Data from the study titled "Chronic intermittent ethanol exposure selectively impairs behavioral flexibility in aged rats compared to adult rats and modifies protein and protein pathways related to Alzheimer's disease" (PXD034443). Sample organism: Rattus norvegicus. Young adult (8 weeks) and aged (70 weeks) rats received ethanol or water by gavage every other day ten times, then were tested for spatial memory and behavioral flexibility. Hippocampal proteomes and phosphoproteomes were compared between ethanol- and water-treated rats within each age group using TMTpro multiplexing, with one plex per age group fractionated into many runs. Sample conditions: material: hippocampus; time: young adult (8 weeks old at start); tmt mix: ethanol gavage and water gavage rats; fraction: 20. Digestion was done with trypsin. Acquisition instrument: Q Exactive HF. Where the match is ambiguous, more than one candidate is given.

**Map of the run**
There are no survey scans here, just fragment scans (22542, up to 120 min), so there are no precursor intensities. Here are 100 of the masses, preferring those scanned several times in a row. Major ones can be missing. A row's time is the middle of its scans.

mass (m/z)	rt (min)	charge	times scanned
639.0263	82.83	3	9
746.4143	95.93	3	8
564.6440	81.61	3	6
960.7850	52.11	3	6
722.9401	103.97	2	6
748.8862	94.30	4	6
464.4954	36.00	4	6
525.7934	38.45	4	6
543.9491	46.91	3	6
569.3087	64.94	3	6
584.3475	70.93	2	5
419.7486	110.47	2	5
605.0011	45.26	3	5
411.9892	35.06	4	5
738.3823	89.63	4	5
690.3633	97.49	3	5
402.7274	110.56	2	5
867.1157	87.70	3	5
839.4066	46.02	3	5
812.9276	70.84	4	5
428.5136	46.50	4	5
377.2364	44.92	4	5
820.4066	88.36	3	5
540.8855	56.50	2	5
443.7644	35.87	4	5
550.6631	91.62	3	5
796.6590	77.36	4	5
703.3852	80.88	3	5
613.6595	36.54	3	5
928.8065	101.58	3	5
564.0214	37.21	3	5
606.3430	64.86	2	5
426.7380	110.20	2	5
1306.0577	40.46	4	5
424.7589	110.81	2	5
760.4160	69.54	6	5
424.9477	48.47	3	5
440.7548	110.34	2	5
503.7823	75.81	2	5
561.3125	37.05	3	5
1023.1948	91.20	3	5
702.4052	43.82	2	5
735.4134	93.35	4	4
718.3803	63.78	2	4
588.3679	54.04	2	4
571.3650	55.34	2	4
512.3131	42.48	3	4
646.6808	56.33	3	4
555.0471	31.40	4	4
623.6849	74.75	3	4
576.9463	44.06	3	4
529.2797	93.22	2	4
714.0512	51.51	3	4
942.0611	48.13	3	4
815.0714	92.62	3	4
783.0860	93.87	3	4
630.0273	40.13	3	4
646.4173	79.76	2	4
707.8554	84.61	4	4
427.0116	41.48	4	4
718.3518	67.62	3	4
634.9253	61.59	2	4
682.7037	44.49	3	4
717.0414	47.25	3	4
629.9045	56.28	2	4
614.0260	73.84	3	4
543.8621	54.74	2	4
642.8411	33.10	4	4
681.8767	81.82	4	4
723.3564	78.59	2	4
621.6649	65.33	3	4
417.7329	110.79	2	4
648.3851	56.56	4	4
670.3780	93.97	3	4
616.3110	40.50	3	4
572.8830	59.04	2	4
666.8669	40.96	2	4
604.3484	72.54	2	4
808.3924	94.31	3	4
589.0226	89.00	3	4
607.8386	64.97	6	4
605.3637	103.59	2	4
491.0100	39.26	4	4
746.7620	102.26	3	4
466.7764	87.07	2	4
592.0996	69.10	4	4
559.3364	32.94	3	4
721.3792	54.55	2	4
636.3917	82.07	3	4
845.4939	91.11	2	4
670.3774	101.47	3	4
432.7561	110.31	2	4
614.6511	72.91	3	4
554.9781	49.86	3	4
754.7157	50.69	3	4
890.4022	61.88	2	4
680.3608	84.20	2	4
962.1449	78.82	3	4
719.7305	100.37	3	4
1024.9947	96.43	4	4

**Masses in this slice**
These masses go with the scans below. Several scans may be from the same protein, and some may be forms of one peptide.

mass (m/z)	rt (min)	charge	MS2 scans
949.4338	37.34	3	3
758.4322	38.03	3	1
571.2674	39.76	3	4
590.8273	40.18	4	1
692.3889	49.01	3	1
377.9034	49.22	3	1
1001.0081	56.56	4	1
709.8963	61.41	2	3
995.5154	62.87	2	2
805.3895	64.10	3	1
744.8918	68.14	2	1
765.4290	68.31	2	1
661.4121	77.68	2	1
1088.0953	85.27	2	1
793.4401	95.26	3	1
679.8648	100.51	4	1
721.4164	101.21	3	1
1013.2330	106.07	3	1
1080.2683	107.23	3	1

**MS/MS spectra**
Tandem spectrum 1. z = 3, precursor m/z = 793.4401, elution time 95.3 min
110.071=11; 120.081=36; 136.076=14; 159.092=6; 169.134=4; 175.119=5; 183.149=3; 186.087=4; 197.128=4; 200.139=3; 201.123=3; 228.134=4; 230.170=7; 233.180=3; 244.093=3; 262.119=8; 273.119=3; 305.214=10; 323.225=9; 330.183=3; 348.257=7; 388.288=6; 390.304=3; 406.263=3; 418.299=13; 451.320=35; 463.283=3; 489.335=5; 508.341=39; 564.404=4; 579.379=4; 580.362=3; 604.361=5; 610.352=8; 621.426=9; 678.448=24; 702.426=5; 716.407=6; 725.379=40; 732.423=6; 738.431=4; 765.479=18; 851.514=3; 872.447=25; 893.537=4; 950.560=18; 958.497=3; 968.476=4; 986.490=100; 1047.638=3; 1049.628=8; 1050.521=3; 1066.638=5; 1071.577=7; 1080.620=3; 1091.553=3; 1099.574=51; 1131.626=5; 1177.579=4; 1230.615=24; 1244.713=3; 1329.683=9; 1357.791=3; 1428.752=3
ID: [+304.2071]-TGFDFNIMVVGQSGLGK[+304.2071]
Confidence: almost certain
From: Neuronal-specific septin-3 (Septin3, Q9WU34)
Explained peaks: 451.32 = y1, 508.34 = y2, 621.43 = y3, 678.45 = y4, 765.48 = y5, 893.54 = y6, 950.56 = y7, 1049.63 = y8, 406.26 = b1, 463.28 = b2, 610.35 = b3, 725.38 = b4, 872.45 = b5, 986.49 = b6, 1099.57 = b7, 1230.62 = b8, 1329.68 = b9, 1428.75 = b10, 968.48 = b6-H2O, 958.50 = a6, 1071.58 = a7, 186.09 = GQ internal, 200.14 = NI-CO internal, 228.13 = NI internal, 262.12 = FN internal, 273.12 = GQS internal, 330.18 = MVV internal, 120.08 = imm(F), 305.21 = intact tag

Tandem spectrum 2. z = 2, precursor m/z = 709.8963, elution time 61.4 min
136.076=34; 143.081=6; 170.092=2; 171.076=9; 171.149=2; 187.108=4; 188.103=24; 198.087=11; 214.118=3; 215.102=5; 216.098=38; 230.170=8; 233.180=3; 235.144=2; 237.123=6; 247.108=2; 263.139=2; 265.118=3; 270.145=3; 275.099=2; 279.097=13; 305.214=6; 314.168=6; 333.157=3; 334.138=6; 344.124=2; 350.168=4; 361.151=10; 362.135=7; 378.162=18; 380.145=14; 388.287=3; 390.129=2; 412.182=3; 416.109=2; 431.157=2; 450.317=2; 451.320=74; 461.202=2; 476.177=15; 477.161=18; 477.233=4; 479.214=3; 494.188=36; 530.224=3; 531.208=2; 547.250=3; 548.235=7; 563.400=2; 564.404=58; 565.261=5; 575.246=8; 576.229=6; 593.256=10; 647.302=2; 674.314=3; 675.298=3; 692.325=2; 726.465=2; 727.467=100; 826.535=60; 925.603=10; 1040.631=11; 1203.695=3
ID: [+42.0106]-ATGGYSLYLK[+304.2071]
Confidence: less likely
From: Zinc finger protein 51 (Zfp51, A0ABK0L935), if the peptide is right
Explained peaks: 451.32 = y1, 564.40 = y2, 727.47 = y3, 215.10 = b2, 692.33 = b7, 674.31 = b7-H2O, 187.11 = a2, 198.09 = TGG-H2O internal, 216.10 = TGG internal, 136.08 = imm(Y), 305.21 = intact tag

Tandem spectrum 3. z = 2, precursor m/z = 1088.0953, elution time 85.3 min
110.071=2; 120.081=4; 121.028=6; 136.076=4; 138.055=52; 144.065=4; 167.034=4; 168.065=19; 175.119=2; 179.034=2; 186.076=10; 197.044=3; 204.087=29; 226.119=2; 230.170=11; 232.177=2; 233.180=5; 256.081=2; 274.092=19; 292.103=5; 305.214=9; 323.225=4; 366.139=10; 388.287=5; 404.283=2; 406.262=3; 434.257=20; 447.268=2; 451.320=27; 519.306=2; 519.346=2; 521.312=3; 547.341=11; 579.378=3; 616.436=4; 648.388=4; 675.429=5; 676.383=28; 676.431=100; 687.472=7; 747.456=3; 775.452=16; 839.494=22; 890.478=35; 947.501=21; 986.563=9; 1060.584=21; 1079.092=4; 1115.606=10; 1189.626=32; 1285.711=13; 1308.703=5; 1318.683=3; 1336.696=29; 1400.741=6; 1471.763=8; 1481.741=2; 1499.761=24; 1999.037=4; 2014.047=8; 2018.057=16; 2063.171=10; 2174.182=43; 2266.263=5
ID: [+304.2071]-ELEVN[+0.9840]GIEFYPQK[+304.2071]
Confidence: almost certain
From: Neuronal-specific septin-3 (Septin3, Q9WU34)
Explained peaks: 451.32 = y1, 579.38 = y2, 676.43 = y3, 839.49 = y4, 986.56 = y5, 1115.61 = y6, 1285.71 = y8, 1400.74 = y9, 434.26 = b1, 547.34 = b2, 676.38 = b3, 775.45 = b4, 890.48 = b5, 947.50 = b6, 1060.58 = b7, 1189.63 = b8, 1336.70 = b9, 1499.76 = b10, 1318.68 = b9-H2O, 1481.74 = b10-H2O, 406.26 = a1, 519.35 = a2, 648.39 = a3, 747.46 = a4, 1308.70 = a9, 1471.76 = a10, 1079.09 = prec-H2O++, 226.12 = PQ internal, 120.08 = imm(F), 136.08 = imm(Y), 305.21 = intact tag

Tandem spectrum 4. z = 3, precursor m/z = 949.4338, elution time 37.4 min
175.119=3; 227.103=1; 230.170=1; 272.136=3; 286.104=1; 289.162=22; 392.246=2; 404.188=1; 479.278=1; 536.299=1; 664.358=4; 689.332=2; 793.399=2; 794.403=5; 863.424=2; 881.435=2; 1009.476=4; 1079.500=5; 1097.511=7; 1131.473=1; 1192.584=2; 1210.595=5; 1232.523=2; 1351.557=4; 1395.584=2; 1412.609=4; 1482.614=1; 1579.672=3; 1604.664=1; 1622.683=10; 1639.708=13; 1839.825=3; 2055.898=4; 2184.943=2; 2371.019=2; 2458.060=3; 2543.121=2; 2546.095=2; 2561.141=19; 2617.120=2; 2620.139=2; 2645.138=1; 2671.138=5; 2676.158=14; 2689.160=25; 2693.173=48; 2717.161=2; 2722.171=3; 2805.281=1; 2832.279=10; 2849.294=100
ID: [+304.2071]-SSGQESESIPEYTAEEEREDNR
Confidence: highly likely
From: Protein prune homolog 2 (Prune2, Q5BJR4)
Explained peaks: 175.12 = y1, 289.16 = y2, 404.19 = y3, 689.33 = y5, 392.25 = b1, 479.28 = b2, 536.30 = b3, 664.36 = b4, 793.40 = b5, 1009.48 = b7, 272.14 = y2-NH3

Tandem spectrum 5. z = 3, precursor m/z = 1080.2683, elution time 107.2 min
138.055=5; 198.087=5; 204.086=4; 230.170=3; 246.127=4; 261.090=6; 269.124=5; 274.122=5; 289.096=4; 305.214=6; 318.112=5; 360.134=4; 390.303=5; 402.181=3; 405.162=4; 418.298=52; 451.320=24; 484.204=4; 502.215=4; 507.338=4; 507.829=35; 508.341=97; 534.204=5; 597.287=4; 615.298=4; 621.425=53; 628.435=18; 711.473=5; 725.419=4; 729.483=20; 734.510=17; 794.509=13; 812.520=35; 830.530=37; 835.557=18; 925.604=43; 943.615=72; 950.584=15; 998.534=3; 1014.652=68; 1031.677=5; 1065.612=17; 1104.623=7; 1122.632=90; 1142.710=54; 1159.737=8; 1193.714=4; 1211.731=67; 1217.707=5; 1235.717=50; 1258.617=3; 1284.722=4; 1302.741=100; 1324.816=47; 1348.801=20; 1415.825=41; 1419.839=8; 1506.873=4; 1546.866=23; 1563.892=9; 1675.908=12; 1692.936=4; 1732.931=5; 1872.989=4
ID: [+304.2071]-LPLTTLAQC[+57.0215]LMEGSAILGDDTLLGK[+304.2071]
Confidence: almost certain
From: Rho GTPase-activating protein 44 (Arhgap44, F1LQX4)
Explained peaks: 451.32 = y1, 508.34 = y2, 621.43 = y3, 734.51 = y4, 835.56 = y5, 950.58 = y6, 1065.61 = y7, 1122.63 = y8, 1235.72 = y9, 1348.80 = y10, 1419.84 = y11, 1506.87 = y12, 1563.89 = y13, 1692.94 = y14, 418.30 = b1, 628.44 = b3, 729.48 = b4, 830.53 = b5, 943.62 = b6, 1014.65 = b7, 1142.71 = b8, 1302.74 = b9, 1415.83 = b10, 1546.87 = b11, 1675.91 = b12, 1732.93 = b13, 1104.62 = y8-H2O, 1217.71 = y9-H2O, 711.47 = b4-H2O, 812.52 = b5-H2O, 925.60 = b6-H2O, 1284.72 = b9-H2O, 1872.99 = b15-H2O, 390.30 = a1, 246.13 = C[+57.0215]L-CO internal, 261.09 = ME internal, 274.12 = C[+57.0215]L internal, 289.10 = QC[+57.0215] internal, 318.11 = MEG internal, 360.13 = AQC[+57.0215] internal, 402.18 = QC[+57.0215]L internal, 405.16 = C[+57.0215]LM internal, 534.20 = C[+57.0215]LME internal, 305.21 = intact tag

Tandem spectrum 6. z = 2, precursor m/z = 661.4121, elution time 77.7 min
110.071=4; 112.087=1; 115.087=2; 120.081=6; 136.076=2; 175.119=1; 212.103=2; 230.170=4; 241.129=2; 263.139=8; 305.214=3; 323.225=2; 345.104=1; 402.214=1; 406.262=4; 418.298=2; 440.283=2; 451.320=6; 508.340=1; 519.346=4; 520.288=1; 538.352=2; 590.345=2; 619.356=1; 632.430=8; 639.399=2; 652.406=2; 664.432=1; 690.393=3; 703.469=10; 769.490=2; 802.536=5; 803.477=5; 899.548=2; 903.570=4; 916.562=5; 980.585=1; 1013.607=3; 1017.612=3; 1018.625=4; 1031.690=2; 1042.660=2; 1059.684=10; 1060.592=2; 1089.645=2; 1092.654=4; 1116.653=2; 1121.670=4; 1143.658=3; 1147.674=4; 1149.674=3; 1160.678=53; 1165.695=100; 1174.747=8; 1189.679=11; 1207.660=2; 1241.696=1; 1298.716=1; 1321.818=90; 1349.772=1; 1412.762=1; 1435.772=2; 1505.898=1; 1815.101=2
ID: [+304.2071]-TILAVTRPF
Confidence: about even
Alternatives: [+304.2071]-TLLAVTRPF [about even]
Leucine and isoleucine cannot be told apart here.
From: Protein prune homolog 2 (Prune2, Q5BJR4)
Explained peaks, assuming the first: 263.14 = y2, 520.29 = y4, 619.36 = y5, 690.39 = y6, 803.48 = y7, 916.56 = y8, 406.26 = b1, 519.35 = b2, 632.43 = b3, 703.47 = b4, 802.54 = b5, 1059.68 = b7, 402.21 = y3-NH3, 1042.66 = b7-NH3, 1031.69 = a7, 652.41 = prec-H2O++, 1321.82 = prec, 112.09 = imm(R-NH3), 120.08 = imm(F), 305.21 = intact tag

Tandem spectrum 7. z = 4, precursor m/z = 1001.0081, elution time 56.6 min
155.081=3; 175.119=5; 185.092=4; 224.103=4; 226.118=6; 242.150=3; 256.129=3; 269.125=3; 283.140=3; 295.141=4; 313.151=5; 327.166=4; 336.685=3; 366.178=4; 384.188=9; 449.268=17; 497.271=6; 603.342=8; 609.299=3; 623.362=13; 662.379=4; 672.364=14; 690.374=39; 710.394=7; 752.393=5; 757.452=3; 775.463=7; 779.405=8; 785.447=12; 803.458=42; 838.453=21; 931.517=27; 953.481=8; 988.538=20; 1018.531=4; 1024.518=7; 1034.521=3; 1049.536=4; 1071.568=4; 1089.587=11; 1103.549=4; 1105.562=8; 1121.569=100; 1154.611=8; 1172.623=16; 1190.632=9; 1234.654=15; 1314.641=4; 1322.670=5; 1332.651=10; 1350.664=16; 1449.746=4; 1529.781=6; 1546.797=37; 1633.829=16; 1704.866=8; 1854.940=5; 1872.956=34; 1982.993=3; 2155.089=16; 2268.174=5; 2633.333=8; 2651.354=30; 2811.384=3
ID: [+304.2071]-GSPGSIQGTTC[+57.0215]PGTQLGPQPAASPSQLPADQSPHTLR
Confidence: almost certain
From: Rho GTPase-activating protein 44 (Arhgap44, F1LQX4)
Explained peaks: 175.12 = y1, 623.36 = y5, 710.39 = y6, 838.45 = y7, 953.48 = y8, 1024.52 = y9, 1121.57 = y10, 1234.65 = y11, 1449.75 = y13, 1546.80 = y14, 1633.83 = y15, 1704.87 = y16, 1872.96 = y18, 1049.54 = y20++, 2155.09 = y21, 2268.17 = y22, 2651.35 = y26, 2811.38 = y27, 449.27 = b2, 603.34 = b4, 690.37 = b5, 803.46 = b6, 931.52 = b7, 988.54 = b8, 1089.59 = b9, 1190.63 = b10, 1350.66 = b11, 1103.55 = y10-H2O, 1529.78 = y14-NH3, 1854.94 = y18-H2O, 2633.33 = y26-H2O, 672.36 = b5-H2O, 785.45 = b6-H2O, 1071.57 = b9-H2O, 1172.62 = b10-H2O, 1332.65 = b11-H2O, 1982.99 = b18-H2O, 662.38 = a5, 775.46 = a6, 1322.67 = a11, 155.08 = PG internal, 185.09 = SP internal, 226.12 = PQ internal, 242.15 = IQ internal, 256.13 = PGT internal, 283.14 = GPQ internal, 295.14 = PSQ-H2O internal, 313.15 = PSQ internal, 327.17 = PAAS internal, 384.19 = PGTQ internal, 497.27 = PGTQL internal

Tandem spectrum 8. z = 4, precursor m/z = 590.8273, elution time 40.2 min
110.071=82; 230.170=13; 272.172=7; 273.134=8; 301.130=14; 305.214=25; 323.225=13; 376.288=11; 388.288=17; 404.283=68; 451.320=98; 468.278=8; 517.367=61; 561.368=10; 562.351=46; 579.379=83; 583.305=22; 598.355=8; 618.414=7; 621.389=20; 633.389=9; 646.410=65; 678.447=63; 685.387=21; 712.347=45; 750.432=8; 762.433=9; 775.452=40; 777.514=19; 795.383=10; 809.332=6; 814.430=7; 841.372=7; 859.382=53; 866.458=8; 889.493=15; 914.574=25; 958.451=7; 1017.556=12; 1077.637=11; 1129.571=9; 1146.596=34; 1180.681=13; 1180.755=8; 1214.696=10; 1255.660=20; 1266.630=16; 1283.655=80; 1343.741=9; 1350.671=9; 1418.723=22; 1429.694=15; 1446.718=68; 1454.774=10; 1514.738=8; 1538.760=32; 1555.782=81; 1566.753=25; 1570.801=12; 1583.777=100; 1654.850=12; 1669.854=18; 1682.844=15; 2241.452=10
ID: [+304.2071]-VLEENQEHYHVVQK[+304.2071]
Confidence: almost certain
From: Nuclear pore complex protein Nup107 (Nup107, P52590)
Explained peaks: 451.32 = y1, 579.38 = y2, 678.45 = y3, 777.51 = y4, 914.57 = y5, 1077.64 = y6, 1214.70 = y7, 1343.74 = y8, 404.28 = b1, 517.37 = b2, 646.41 = b3, 775.45 = b4, 889.49 = b5, 1017.56 = b6, 1146.60 = b7, 1283.66 = b8, 1446.72 = b9, 1583.78 = b10, 1682.84 = b11, 561.37 = y2-H2O, 562.35 = y2-NH3, 1454.77 = y9-NH3, 1129.57 = b7-NH3, 1266.63 = b8-NH3, 1429.69 = b9-NH3, 1566.75 = b10-NH3, 376.29 = a1, 618.41 = a3, 1255.66 = a8, 1418.72 = a9, 1555.78 = a10, 1654.85 = a11, 273.13 = HY-CO internal, 301.13 = HY internal, 110.07 = imm(H), 305.21 = intact tag
Probable co-eluting peptide: [+304.2071]-YDEM[+15.9949]VESM[+15.9949]K[+304.2071] (3+), giving 583.31 = b2, 598.36 = y2, 685.39 = y3, 712.35 = b3, 814.43 = y4, 859.38 = b4, 958.45 = b5

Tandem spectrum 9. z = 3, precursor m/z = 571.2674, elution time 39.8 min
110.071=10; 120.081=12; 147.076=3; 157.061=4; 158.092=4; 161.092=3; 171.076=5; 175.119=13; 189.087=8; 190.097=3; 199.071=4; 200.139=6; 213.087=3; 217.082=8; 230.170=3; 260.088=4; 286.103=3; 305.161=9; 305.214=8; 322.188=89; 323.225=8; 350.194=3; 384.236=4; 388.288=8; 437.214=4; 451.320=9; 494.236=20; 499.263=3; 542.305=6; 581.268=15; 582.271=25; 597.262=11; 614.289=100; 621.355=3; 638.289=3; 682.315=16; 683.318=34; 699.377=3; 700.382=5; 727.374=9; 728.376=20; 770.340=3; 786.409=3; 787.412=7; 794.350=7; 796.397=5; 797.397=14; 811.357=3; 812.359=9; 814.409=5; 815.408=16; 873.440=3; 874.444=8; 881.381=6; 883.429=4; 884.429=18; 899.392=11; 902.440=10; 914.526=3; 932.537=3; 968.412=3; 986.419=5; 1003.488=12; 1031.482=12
ID: NLRDDISSETSGDFR
Confidence: almost certain
From: Annexin A3 (Anxa3, P14669)
Explained peaks: 175.12 = y1, 322.19 = y2, 437.21 = y3, 494.24 = y4, 581.27 = y5, 682.32 = y6, 811.36 = y7, 384.24 = b3, 499.26 = b4, 614.29 = b5, 727.37 = b6, 814.41 = b7, 638.29 = b12++, 158.09 = y1-NH3, 305.16 = y2-NH3, 597.26 = b5-NH3, 796.40 = b7-H2O, 883.43 = b8-H2O, 200.14 = a2, 699.38 = a6, 786.41 = a7, 161.09 = TS-CO internal, 171.08 = TS-H2O internal, 189.09 = TS internal, 199.07 = SE-H2O internal, 217.08 = SE internal, 260.09 = SGD internal, 120.08 = imm(F)

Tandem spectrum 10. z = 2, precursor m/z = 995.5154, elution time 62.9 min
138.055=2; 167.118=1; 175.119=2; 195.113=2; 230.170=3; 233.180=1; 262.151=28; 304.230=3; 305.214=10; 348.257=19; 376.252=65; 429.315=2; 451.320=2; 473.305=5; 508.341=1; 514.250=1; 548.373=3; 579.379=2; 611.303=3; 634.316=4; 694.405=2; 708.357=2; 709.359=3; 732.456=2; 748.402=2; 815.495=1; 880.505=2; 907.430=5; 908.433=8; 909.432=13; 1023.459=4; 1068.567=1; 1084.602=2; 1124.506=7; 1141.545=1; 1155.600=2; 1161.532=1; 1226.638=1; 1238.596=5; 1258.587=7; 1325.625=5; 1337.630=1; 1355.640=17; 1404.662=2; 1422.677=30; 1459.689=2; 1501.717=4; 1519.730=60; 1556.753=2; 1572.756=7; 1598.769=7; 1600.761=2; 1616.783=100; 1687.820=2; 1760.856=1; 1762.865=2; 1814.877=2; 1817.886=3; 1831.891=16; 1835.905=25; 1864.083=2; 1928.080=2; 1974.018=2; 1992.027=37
ID: [+304.2071]-APPPSLTDC[+57.0215]IGTVDSR
Confidence: highly likely
From: Charged multivesicular body protein 5 (Chmp5, Q4QQV8)
Explained peaks: 175.12 = y1, 262.15 = y2, 634.32 = y6, 907.43 = y8, 376.25 = b1, 473.31 = b2, 348.26 = a1, 514.25 = PSLTD internal, 611.30 = PPSLTD internal, 305.21 = intact tag

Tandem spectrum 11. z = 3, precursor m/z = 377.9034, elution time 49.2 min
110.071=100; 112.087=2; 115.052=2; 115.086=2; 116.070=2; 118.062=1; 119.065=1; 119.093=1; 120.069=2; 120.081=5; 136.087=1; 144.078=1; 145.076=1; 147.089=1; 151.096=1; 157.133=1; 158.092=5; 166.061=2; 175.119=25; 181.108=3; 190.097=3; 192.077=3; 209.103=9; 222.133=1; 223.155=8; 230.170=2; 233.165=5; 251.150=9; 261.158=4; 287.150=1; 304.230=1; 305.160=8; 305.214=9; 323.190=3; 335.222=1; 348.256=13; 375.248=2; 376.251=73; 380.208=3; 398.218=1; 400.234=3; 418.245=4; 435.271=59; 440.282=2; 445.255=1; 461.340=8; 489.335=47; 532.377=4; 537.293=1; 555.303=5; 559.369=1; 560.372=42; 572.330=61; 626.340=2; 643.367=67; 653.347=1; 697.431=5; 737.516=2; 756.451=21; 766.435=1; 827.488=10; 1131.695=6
ID: [+304.2071]-AIAHLFR
Confidence: almost certain
From: Kinesin-like protein KIF21B (Kif21b, F1M5N7)
Explained peaks: 175.12 = y1, 435.27 = y3, 572.33 = y4, 643.37 = y5, 756.45 = y6, 376.25 = b1, 489.34 = b2, 560.37 = b3, 697.43 = b4, 158.09 = y1-NH3, 305.16 = y2-NH3, 418.25 = y3-NH3, 555.30 = y4-NH3, 626.34 = y5-NH3, 348.26 = a1, 461.34 = a2, 532.38 = a3, 1131.70 = prec, 181.11 = AH-CO internal, 209.10 = AH internal, 223.16 = HL-CO internal, 233.17 = LF-CO internal, 251.15 = HL internal, 261.16 = LF internal, 398.22 = HLF internal, 110.07 = imm(H), 112.09 = imm(R-NH3), 120.08 = imm(F), 305.21 = intact tag

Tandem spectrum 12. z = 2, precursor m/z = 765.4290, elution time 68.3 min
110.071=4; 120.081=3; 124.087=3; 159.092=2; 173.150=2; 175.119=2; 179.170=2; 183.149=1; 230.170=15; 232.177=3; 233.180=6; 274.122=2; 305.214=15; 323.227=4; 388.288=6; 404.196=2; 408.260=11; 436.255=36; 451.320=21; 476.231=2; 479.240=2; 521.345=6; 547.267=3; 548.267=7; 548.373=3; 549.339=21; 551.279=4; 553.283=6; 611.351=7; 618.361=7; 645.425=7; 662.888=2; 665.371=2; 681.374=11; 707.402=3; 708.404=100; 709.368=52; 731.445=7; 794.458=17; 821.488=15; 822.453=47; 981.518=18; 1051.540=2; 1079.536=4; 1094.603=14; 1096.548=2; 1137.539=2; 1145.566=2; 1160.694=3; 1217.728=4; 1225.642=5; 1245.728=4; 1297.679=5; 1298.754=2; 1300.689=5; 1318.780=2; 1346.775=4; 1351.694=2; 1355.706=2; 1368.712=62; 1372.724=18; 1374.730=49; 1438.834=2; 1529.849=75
ID: [+304.2071]-MIC[+57.0215]LPC[+57.0215]K[+304.2071]
Confidence: almost certain
From: Volume-regulated anion channel subunit LRRC8A (Lrrc8a, Q4V8I7)
Explained peaks: 451.32 = y1, 611.35 = y2, 708.40 = y3, 821.49 = y4, 981.52 = y5, 1094.60 = y6, 436.26 = b1, 549.34 = b2, 709.37 = b3, 822.45 = b4, 1079.54 = b6, 408.26 = a1, 521.35 = a2, 681.37 = a3, 794.46 = a4, 1051.54 = a6, 1529.85 = prec, 274.12 = IC[+57.0215] internal, 305.21 = intact tag

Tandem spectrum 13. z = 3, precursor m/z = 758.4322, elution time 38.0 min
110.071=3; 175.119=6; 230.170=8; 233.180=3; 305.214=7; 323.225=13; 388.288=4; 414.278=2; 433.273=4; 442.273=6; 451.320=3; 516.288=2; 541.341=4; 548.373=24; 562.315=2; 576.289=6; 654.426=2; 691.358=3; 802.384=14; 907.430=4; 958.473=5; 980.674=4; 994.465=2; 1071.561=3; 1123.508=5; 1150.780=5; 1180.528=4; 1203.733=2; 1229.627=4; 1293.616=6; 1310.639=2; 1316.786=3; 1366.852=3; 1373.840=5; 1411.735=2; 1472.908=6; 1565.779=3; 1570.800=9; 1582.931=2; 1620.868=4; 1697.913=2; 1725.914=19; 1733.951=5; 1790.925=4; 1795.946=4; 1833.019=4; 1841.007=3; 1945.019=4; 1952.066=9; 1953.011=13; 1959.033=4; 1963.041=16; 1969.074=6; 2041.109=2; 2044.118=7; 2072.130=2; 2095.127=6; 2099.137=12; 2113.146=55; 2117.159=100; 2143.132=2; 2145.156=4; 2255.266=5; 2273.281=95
ID: [+304.2071]-QEESESEGLK[+304.2071]PK[+304.2071]
Confidence: almost certain
From: PR domain zinc finger protein 2 (Prdm2, Q63755)
Explained peaks: 451.32 = y1, 548.37 = y2, 980.67 = y3, 1150.78 = y5, 1366.85 = y7, 1582.93 = y9, 1841.01 = y11, 433.27 = b1, 562.32 = b2, 691.36 = b3, 907.43 = b5, 994.47 = b6, 1123.51 = b7, 1180.53 = b8, 1293.62 = b9, 1725.91 = b10, 1697.91 = a10, 2273.28 = prec, 305.21 = intact tag

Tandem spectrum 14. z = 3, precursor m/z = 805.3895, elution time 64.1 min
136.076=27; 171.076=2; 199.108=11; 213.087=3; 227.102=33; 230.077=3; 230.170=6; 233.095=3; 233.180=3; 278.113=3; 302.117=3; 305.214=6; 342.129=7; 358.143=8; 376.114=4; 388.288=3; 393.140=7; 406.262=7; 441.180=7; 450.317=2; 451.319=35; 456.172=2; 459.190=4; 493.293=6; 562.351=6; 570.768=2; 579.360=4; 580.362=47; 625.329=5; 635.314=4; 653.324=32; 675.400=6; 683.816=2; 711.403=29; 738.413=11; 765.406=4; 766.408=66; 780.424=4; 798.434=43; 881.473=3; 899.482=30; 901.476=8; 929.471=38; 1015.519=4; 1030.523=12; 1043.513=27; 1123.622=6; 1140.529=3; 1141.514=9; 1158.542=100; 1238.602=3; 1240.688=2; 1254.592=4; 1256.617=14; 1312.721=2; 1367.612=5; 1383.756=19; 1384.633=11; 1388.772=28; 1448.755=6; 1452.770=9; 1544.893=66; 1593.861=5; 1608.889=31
ID: [+304.2071]-TSC[+57.0215]LYNDPEMTSMEK[+304.2071]
Confidence: almost certain
From: Protein prune homolog 2 (Prune2, Q5BJR4)
Explained peaks: 451.32 = y1, 580.36 = y2, 711.40 = y3, 798.43 = y4, 899.48 = y5, 1030.52 = y6, 1256.62 = y8, 406.26 = b1, 493.29 = b2, 653.32 = b3, 766.41 = b4, 929.47 = b5, 1043.51 = b6, 1158.54 = b7, 1384.63 = b9, 562.35 = y2-H2O, 780.42 = y4-H2O, 881.47 = y5-H2O, 1238.60 = y8-H2O, 635.31 = b3-H2O, 1140.53 = b7-H2O, 1141.51 = b7-NH3, 1367.61 = b9-NH3, 625.33 = a3, 738.41 = a4, 901.48 = a5, 1015.52 = a6, 199.11 = PE-CO internal, 213.09 = DP internal, 227.10 = PE internal, 230.08 = ND internal, 233.10 = MT internal, 278.11 = YN internal, 342.13 = DPE internal, 358.14 = PEM internal, 393.14 = YND internal, 456.17 = NDPE internal, 459.19 = PEMT internal, 136.08 = imm(Y), 305.21 = intact tag

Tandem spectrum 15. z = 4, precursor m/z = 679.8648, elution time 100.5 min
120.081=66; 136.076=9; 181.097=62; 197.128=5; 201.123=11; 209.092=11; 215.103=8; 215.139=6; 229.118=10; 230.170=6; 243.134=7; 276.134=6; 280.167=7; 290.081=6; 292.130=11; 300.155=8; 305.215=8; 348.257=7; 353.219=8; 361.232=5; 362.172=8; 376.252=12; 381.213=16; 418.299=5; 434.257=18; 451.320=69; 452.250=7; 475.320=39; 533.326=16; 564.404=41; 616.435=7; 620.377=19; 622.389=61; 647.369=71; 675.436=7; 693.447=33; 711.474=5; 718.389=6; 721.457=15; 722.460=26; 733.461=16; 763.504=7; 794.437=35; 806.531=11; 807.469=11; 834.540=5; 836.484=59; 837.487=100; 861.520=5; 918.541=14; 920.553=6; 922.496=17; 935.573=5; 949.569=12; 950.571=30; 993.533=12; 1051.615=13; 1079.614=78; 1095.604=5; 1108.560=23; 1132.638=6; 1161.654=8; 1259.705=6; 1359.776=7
ID: [+304.2071]-EVNFQADLADLTC[+57.0215]EIEIK[+304.2071]
Confidence: almost certain
From: Kinesin-like protein KIF21B (Kif21b, F1M5N7)
Explained peaks: 451.32 = y1, 564.40 = y2, 693.45 = y3, 806.53 = y4, 935.57 = y5, 1095.60 = y6, 434.26 = b1, 533.33 = b2, 647.37 = b3, 794.44 = b4, 922.50 = b5, 993.53 = b6, 1108.56 = b7, 675.44 = y3-H2O, 918.54 = y5-NH3, 300.16 = ADL internal, 120.08 = imm(F), 305.22 = intact tag

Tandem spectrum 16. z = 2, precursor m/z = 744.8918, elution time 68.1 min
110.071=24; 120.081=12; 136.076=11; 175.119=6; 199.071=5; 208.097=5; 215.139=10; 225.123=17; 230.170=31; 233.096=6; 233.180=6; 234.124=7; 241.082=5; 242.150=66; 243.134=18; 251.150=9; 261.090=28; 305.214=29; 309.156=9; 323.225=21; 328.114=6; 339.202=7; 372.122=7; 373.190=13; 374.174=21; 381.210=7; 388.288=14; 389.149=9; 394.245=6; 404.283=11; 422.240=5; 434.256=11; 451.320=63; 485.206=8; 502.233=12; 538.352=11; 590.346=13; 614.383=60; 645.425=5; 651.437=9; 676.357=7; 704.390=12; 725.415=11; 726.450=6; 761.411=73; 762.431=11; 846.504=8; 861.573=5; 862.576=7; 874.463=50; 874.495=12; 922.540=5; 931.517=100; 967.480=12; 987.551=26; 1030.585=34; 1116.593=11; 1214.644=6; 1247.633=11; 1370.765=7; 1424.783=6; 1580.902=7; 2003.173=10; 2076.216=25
ID: LQMELMEYK[+304.2071]
Confidence: almost certain
From: Kinesin-like protein KIF21B (Kif21b, F1M5N7)
Explained peaks: 451.32 = y1, 614.38 = y2, 874.46 = y4, 987.55 = y5, 1116.59 = y6, 1247.63 = y7, 242.15 = b2, 373.19 = b3, 502.23 = b4, 725.42 = y3-H2O, 225.12 = b2-NH3, 485.21 = b4-NH3, 374.17 = MEL internal, 389.15 = QME internal, 136.08 = imm(Y), 305.21 = intact tag

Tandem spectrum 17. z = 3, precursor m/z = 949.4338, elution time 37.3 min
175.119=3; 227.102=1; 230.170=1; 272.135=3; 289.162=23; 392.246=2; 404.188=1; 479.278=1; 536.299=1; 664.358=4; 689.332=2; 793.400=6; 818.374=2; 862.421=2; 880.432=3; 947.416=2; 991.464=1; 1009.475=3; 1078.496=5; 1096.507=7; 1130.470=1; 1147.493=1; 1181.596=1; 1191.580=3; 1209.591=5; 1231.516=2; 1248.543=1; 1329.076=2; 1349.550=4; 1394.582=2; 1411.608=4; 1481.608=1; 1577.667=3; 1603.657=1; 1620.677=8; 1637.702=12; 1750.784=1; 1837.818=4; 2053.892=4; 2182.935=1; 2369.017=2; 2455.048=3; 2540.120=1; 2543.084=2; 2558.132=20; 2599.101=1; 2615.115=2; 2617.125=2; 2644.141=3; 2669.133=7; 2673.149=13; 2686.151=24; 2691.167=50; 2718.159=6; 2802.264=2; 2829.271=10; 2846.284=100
The same precursor as scan 4 and at about the same time. The peaks in common include that scan's b3, b4, b5, b7, y1, y2, y3 and y5.
ID: [+304.2071]-SSGQESESIPEYTAEEEREDNR
Confidence: almost certain
From: Protein prune homolog 2 (Prune2, Q5BJR4)
Explained peaks: 175.12 = y1, 289.16 = y2, 404.19 = y3, 689.33 = y5, 818.37 = y6, 947.42 = y7, 1147.49 = y9, 1248.54 = y10, 1411.61 = y11, 1637.70 = y13, 1750.78 = y14, 1837.82 = y15, 2053.89 = y17, 2182.94 = y18, 2455.05 = y21, 392.25 = b1, 479.28 = b2, 536.30 = b3, 664.36 = b4, 793.40 = b5, 880.43 = b6, 1009.48 = b7, 1096.51 = b8, 1209.59 = b9, 2558.13 = b20, 272.14 = y2-NH3, 1130.47 = y9-NH3, 1231.52 = y10-NH3, 1394.58 = y11-NH3, 1620.68 = y13-NH3, 862.42 = b6-H2O, 991.46 = b7-H2O, 1078.50 = b8-H2O, 1191.58 = b9-H2O, 2540.12 = b20-H2O, 1181.60 = a9, 2846.28 = prec

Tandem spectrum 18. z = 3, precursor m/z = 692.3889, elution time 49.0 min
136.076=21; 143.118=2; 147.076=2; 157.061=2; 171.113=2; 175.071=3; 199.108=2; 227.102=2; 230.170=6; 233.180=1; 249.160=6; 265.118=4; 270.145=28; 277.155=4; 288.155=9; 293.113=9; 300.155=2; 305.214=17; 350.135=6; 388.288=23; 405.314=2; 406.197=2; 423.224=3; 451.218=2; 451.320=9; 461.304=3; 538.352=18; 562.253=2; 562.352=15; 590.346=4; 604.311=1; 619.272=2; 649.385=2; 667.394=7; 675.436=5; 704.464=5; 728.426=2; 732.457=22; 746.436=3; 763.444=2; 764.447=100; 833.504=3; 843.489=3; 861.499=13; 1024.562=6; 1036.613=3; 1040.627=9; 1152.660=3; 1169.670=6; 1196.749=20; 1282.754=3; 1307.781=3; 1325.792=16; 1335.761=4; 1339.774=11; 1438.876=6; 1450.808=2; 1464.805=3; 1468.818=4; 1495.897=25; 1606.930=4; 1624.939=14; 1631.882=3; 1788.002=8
ID: unassigned

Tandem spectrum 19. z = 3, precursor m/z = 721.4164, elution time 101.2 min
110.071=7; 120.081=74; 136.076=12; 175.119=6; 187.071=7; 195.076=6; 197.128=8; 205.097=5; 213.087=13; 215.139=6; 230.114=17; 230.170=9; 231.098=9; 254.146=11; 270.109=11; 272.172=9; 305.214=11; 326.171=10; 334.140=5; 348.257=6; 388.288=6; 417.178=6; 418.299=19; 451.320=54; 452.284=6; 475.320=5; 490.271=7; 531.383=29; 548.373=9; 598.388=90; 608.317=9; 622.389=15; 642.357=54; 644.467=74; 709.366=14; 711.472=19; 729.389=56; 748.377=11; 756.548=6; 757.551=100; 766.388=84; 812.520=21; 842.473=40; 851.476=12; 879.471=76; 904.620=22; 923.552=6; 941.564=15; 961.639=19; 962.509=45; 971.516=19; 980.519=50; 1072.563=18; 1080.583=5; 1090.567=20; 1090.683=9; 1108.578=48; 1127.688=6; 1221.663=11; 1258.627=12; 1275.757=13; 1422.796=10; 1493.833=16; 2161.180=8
ID: [+304.2071]-ILLLFGETELSPTATPR
Confidence: almost certain
From: NFATC2-interacting protein (Nfatc2ip, Q6AYG7)
Explained peaks: 175.12 = y1, 272.17 = y2, 642.36 = y6, 729.39 = y7, 842.47 = y8, 971.52 = y9, 1072.56 = y10, 1258.63 = y12, 418.30 = b1, 531.38 = b2, 644.47 = b3, 757.55 = b4, 904.62 = b5, 961.64 = b6, 1090.68 = b7, 334.14 = FGE internal, 120.08 = imm(F), 305.21 = intact tag

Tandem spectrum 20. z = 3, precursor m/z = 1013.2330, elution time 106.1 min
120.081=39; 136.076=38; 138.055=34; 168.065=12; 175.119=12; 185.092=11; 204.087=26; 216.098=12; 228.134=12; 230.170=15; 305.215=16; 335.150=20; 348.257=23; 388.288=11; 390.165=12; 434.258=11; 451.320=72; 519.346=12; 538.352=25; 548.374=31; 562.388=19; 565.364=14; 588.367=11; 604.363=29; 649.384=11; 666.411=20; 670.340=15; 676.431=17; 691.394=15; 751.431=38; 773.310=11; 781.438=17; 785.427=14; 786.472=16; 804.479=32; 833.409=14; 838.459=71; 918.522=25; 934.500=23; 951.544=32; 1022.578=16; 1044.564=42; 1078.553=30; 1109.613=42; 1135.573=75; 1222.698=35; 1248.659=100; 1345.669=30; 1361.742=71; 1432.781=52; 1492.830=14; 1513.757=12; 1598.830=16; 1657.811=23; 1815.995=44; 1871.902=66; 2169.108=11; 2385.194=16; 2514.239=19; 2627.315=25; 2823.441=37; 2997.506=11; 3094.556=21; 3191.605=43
ID: [+304.2071]-EGISINC[+57.0215]GLLALGNVISALGDQSK[+304.2071]
Confidence: almost certain
From: Kinesin-like protein KIF21B (Kif21b, F1M5N7)
Explained peaks: 451.32 = y1, 538.35 = y2, 666.41 = y3, 781.44 = y4, 838.46 = y5, 951.54 = y6, 1022.58 = y7, 1109.61 = y8, 1222.70 = y9, 1492.83 = y12, 434.26 = b1, 604.36 = b3, 691.39 = b4, 804.48 = b5, 918.52 = b6, 1078.55 = b7, 1135.57 = b8, 1248.66 = b9, 1361.74 = b10, 1432.78 = b11, 1816.00 = b15, 649.38 = y3-NH3, 786.47 = b5-H2O, 216.10 = QS internal, 228.13 = IN internal, 305.22 = intact tag

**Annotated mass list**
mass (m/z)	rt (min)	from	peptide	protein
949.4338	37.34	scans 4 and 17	[+304.2071]-SSGQESESIPEYTAEEEREDNR	Prune2
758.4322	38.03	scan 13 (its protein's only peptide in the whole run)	[+304.2071]-QEESESEGLK[+304.2071]PK[+304.2071]	Prdm2 (rests on one peptide)
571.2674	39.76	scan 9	NLRDDISSETSGDFR	Anxa3
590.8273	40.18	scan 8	[+304.2071]-VLEENQEHYHVVQK[+304.2071]	Nup107
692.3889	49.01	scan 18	unknown	-
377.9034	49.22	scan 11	[+304.2071]-AIAHLFR	Kif21b
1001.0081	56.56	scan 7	[+304.2071]-GSPGSIQGTTC[+57.0215]PGTQLGPQPAASPSQLPADQSPHTLR	Arhgap44
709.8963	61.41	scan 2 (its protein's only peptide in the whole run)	[+42.0106]-ATGGYSLYLK[+304.2071] (only a guess)	Zfp51, if the peptide is right (rests on one peptide)
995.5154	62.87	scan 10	[+304.2071]-APPPSLTDC[+57.0215]IGTVDSR	Chmp5
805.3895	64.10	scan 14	[+304.2071]-TSC[+57.0215]LYNDPEMTSMEK[+304.2071]	Prune2
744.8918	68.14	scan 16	LQMELMEYK[+304.2071]	Kif21b
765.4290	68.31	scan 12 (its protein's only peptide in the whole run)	[+304.2071]-MIC[+57.0215]LPC[+57.0215]K[+304.2071]	Lrrc8a (rests on one peptide)
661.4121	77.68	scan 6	[+304.2071]-TILAVTRPF (I or L uncertain)	Prune2
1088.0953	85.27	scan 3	[+304.2071]-ELEVN[+0.9840]GIEFYPQK[+304.2071]	Septin3
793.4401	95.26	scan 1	[+304.2071]-TGFDFNIMVVGQSGLGK[+304.2071]	Septin3
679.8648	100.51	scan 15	[+304.2071]-EVNFQADLADLTC[+57.0215]EIEIK[+304.2071]	Kif21b
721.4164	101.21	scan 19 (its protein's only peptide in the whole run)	[+304.2071]-ILLLFGETELSPTATPR	Nfatc2ip (rests on one peptide)
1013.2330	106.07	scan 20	[+304.2071]-EGISINC[+57.0215]GLLALGNVISALGDQSK[+304.2071]	Kif21b
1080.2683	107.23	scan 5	[+304.2071]-LPLTTLAQC[+57.0215]LMEGSAILGDDTLLGK[+304.2071]	Arhgap44

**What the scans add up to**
- Scans 1 and 3: 2 peptides of Neuronal-specific septin-3 (Septin3, Q9WU34). These scans cover residues 58-74 and 227-239 of its 358 residues.
- Scans 4, 6, 14 and 17: 3 peptides of Protein prune homolog 2 (Prune2, Q5BJR4). These scans cover residues 94-115, 242-250 and 298-312 of its 322 residues.
- Scans 5 and 7: 2 peptides of Rho GTPase-activating protein 44 (Arhgap44, F1LQX4). These scans cover residues 69-93 and 605-641 of its 814 residues.
- Scans 11, 15, 16 and 20: 4 peptides of Kinesin-like protein KIF21B (Kif21b, F1M5N7). These scans cover residues 116-122, 293-316, 396-404 and 625-642 of its 1634 residues.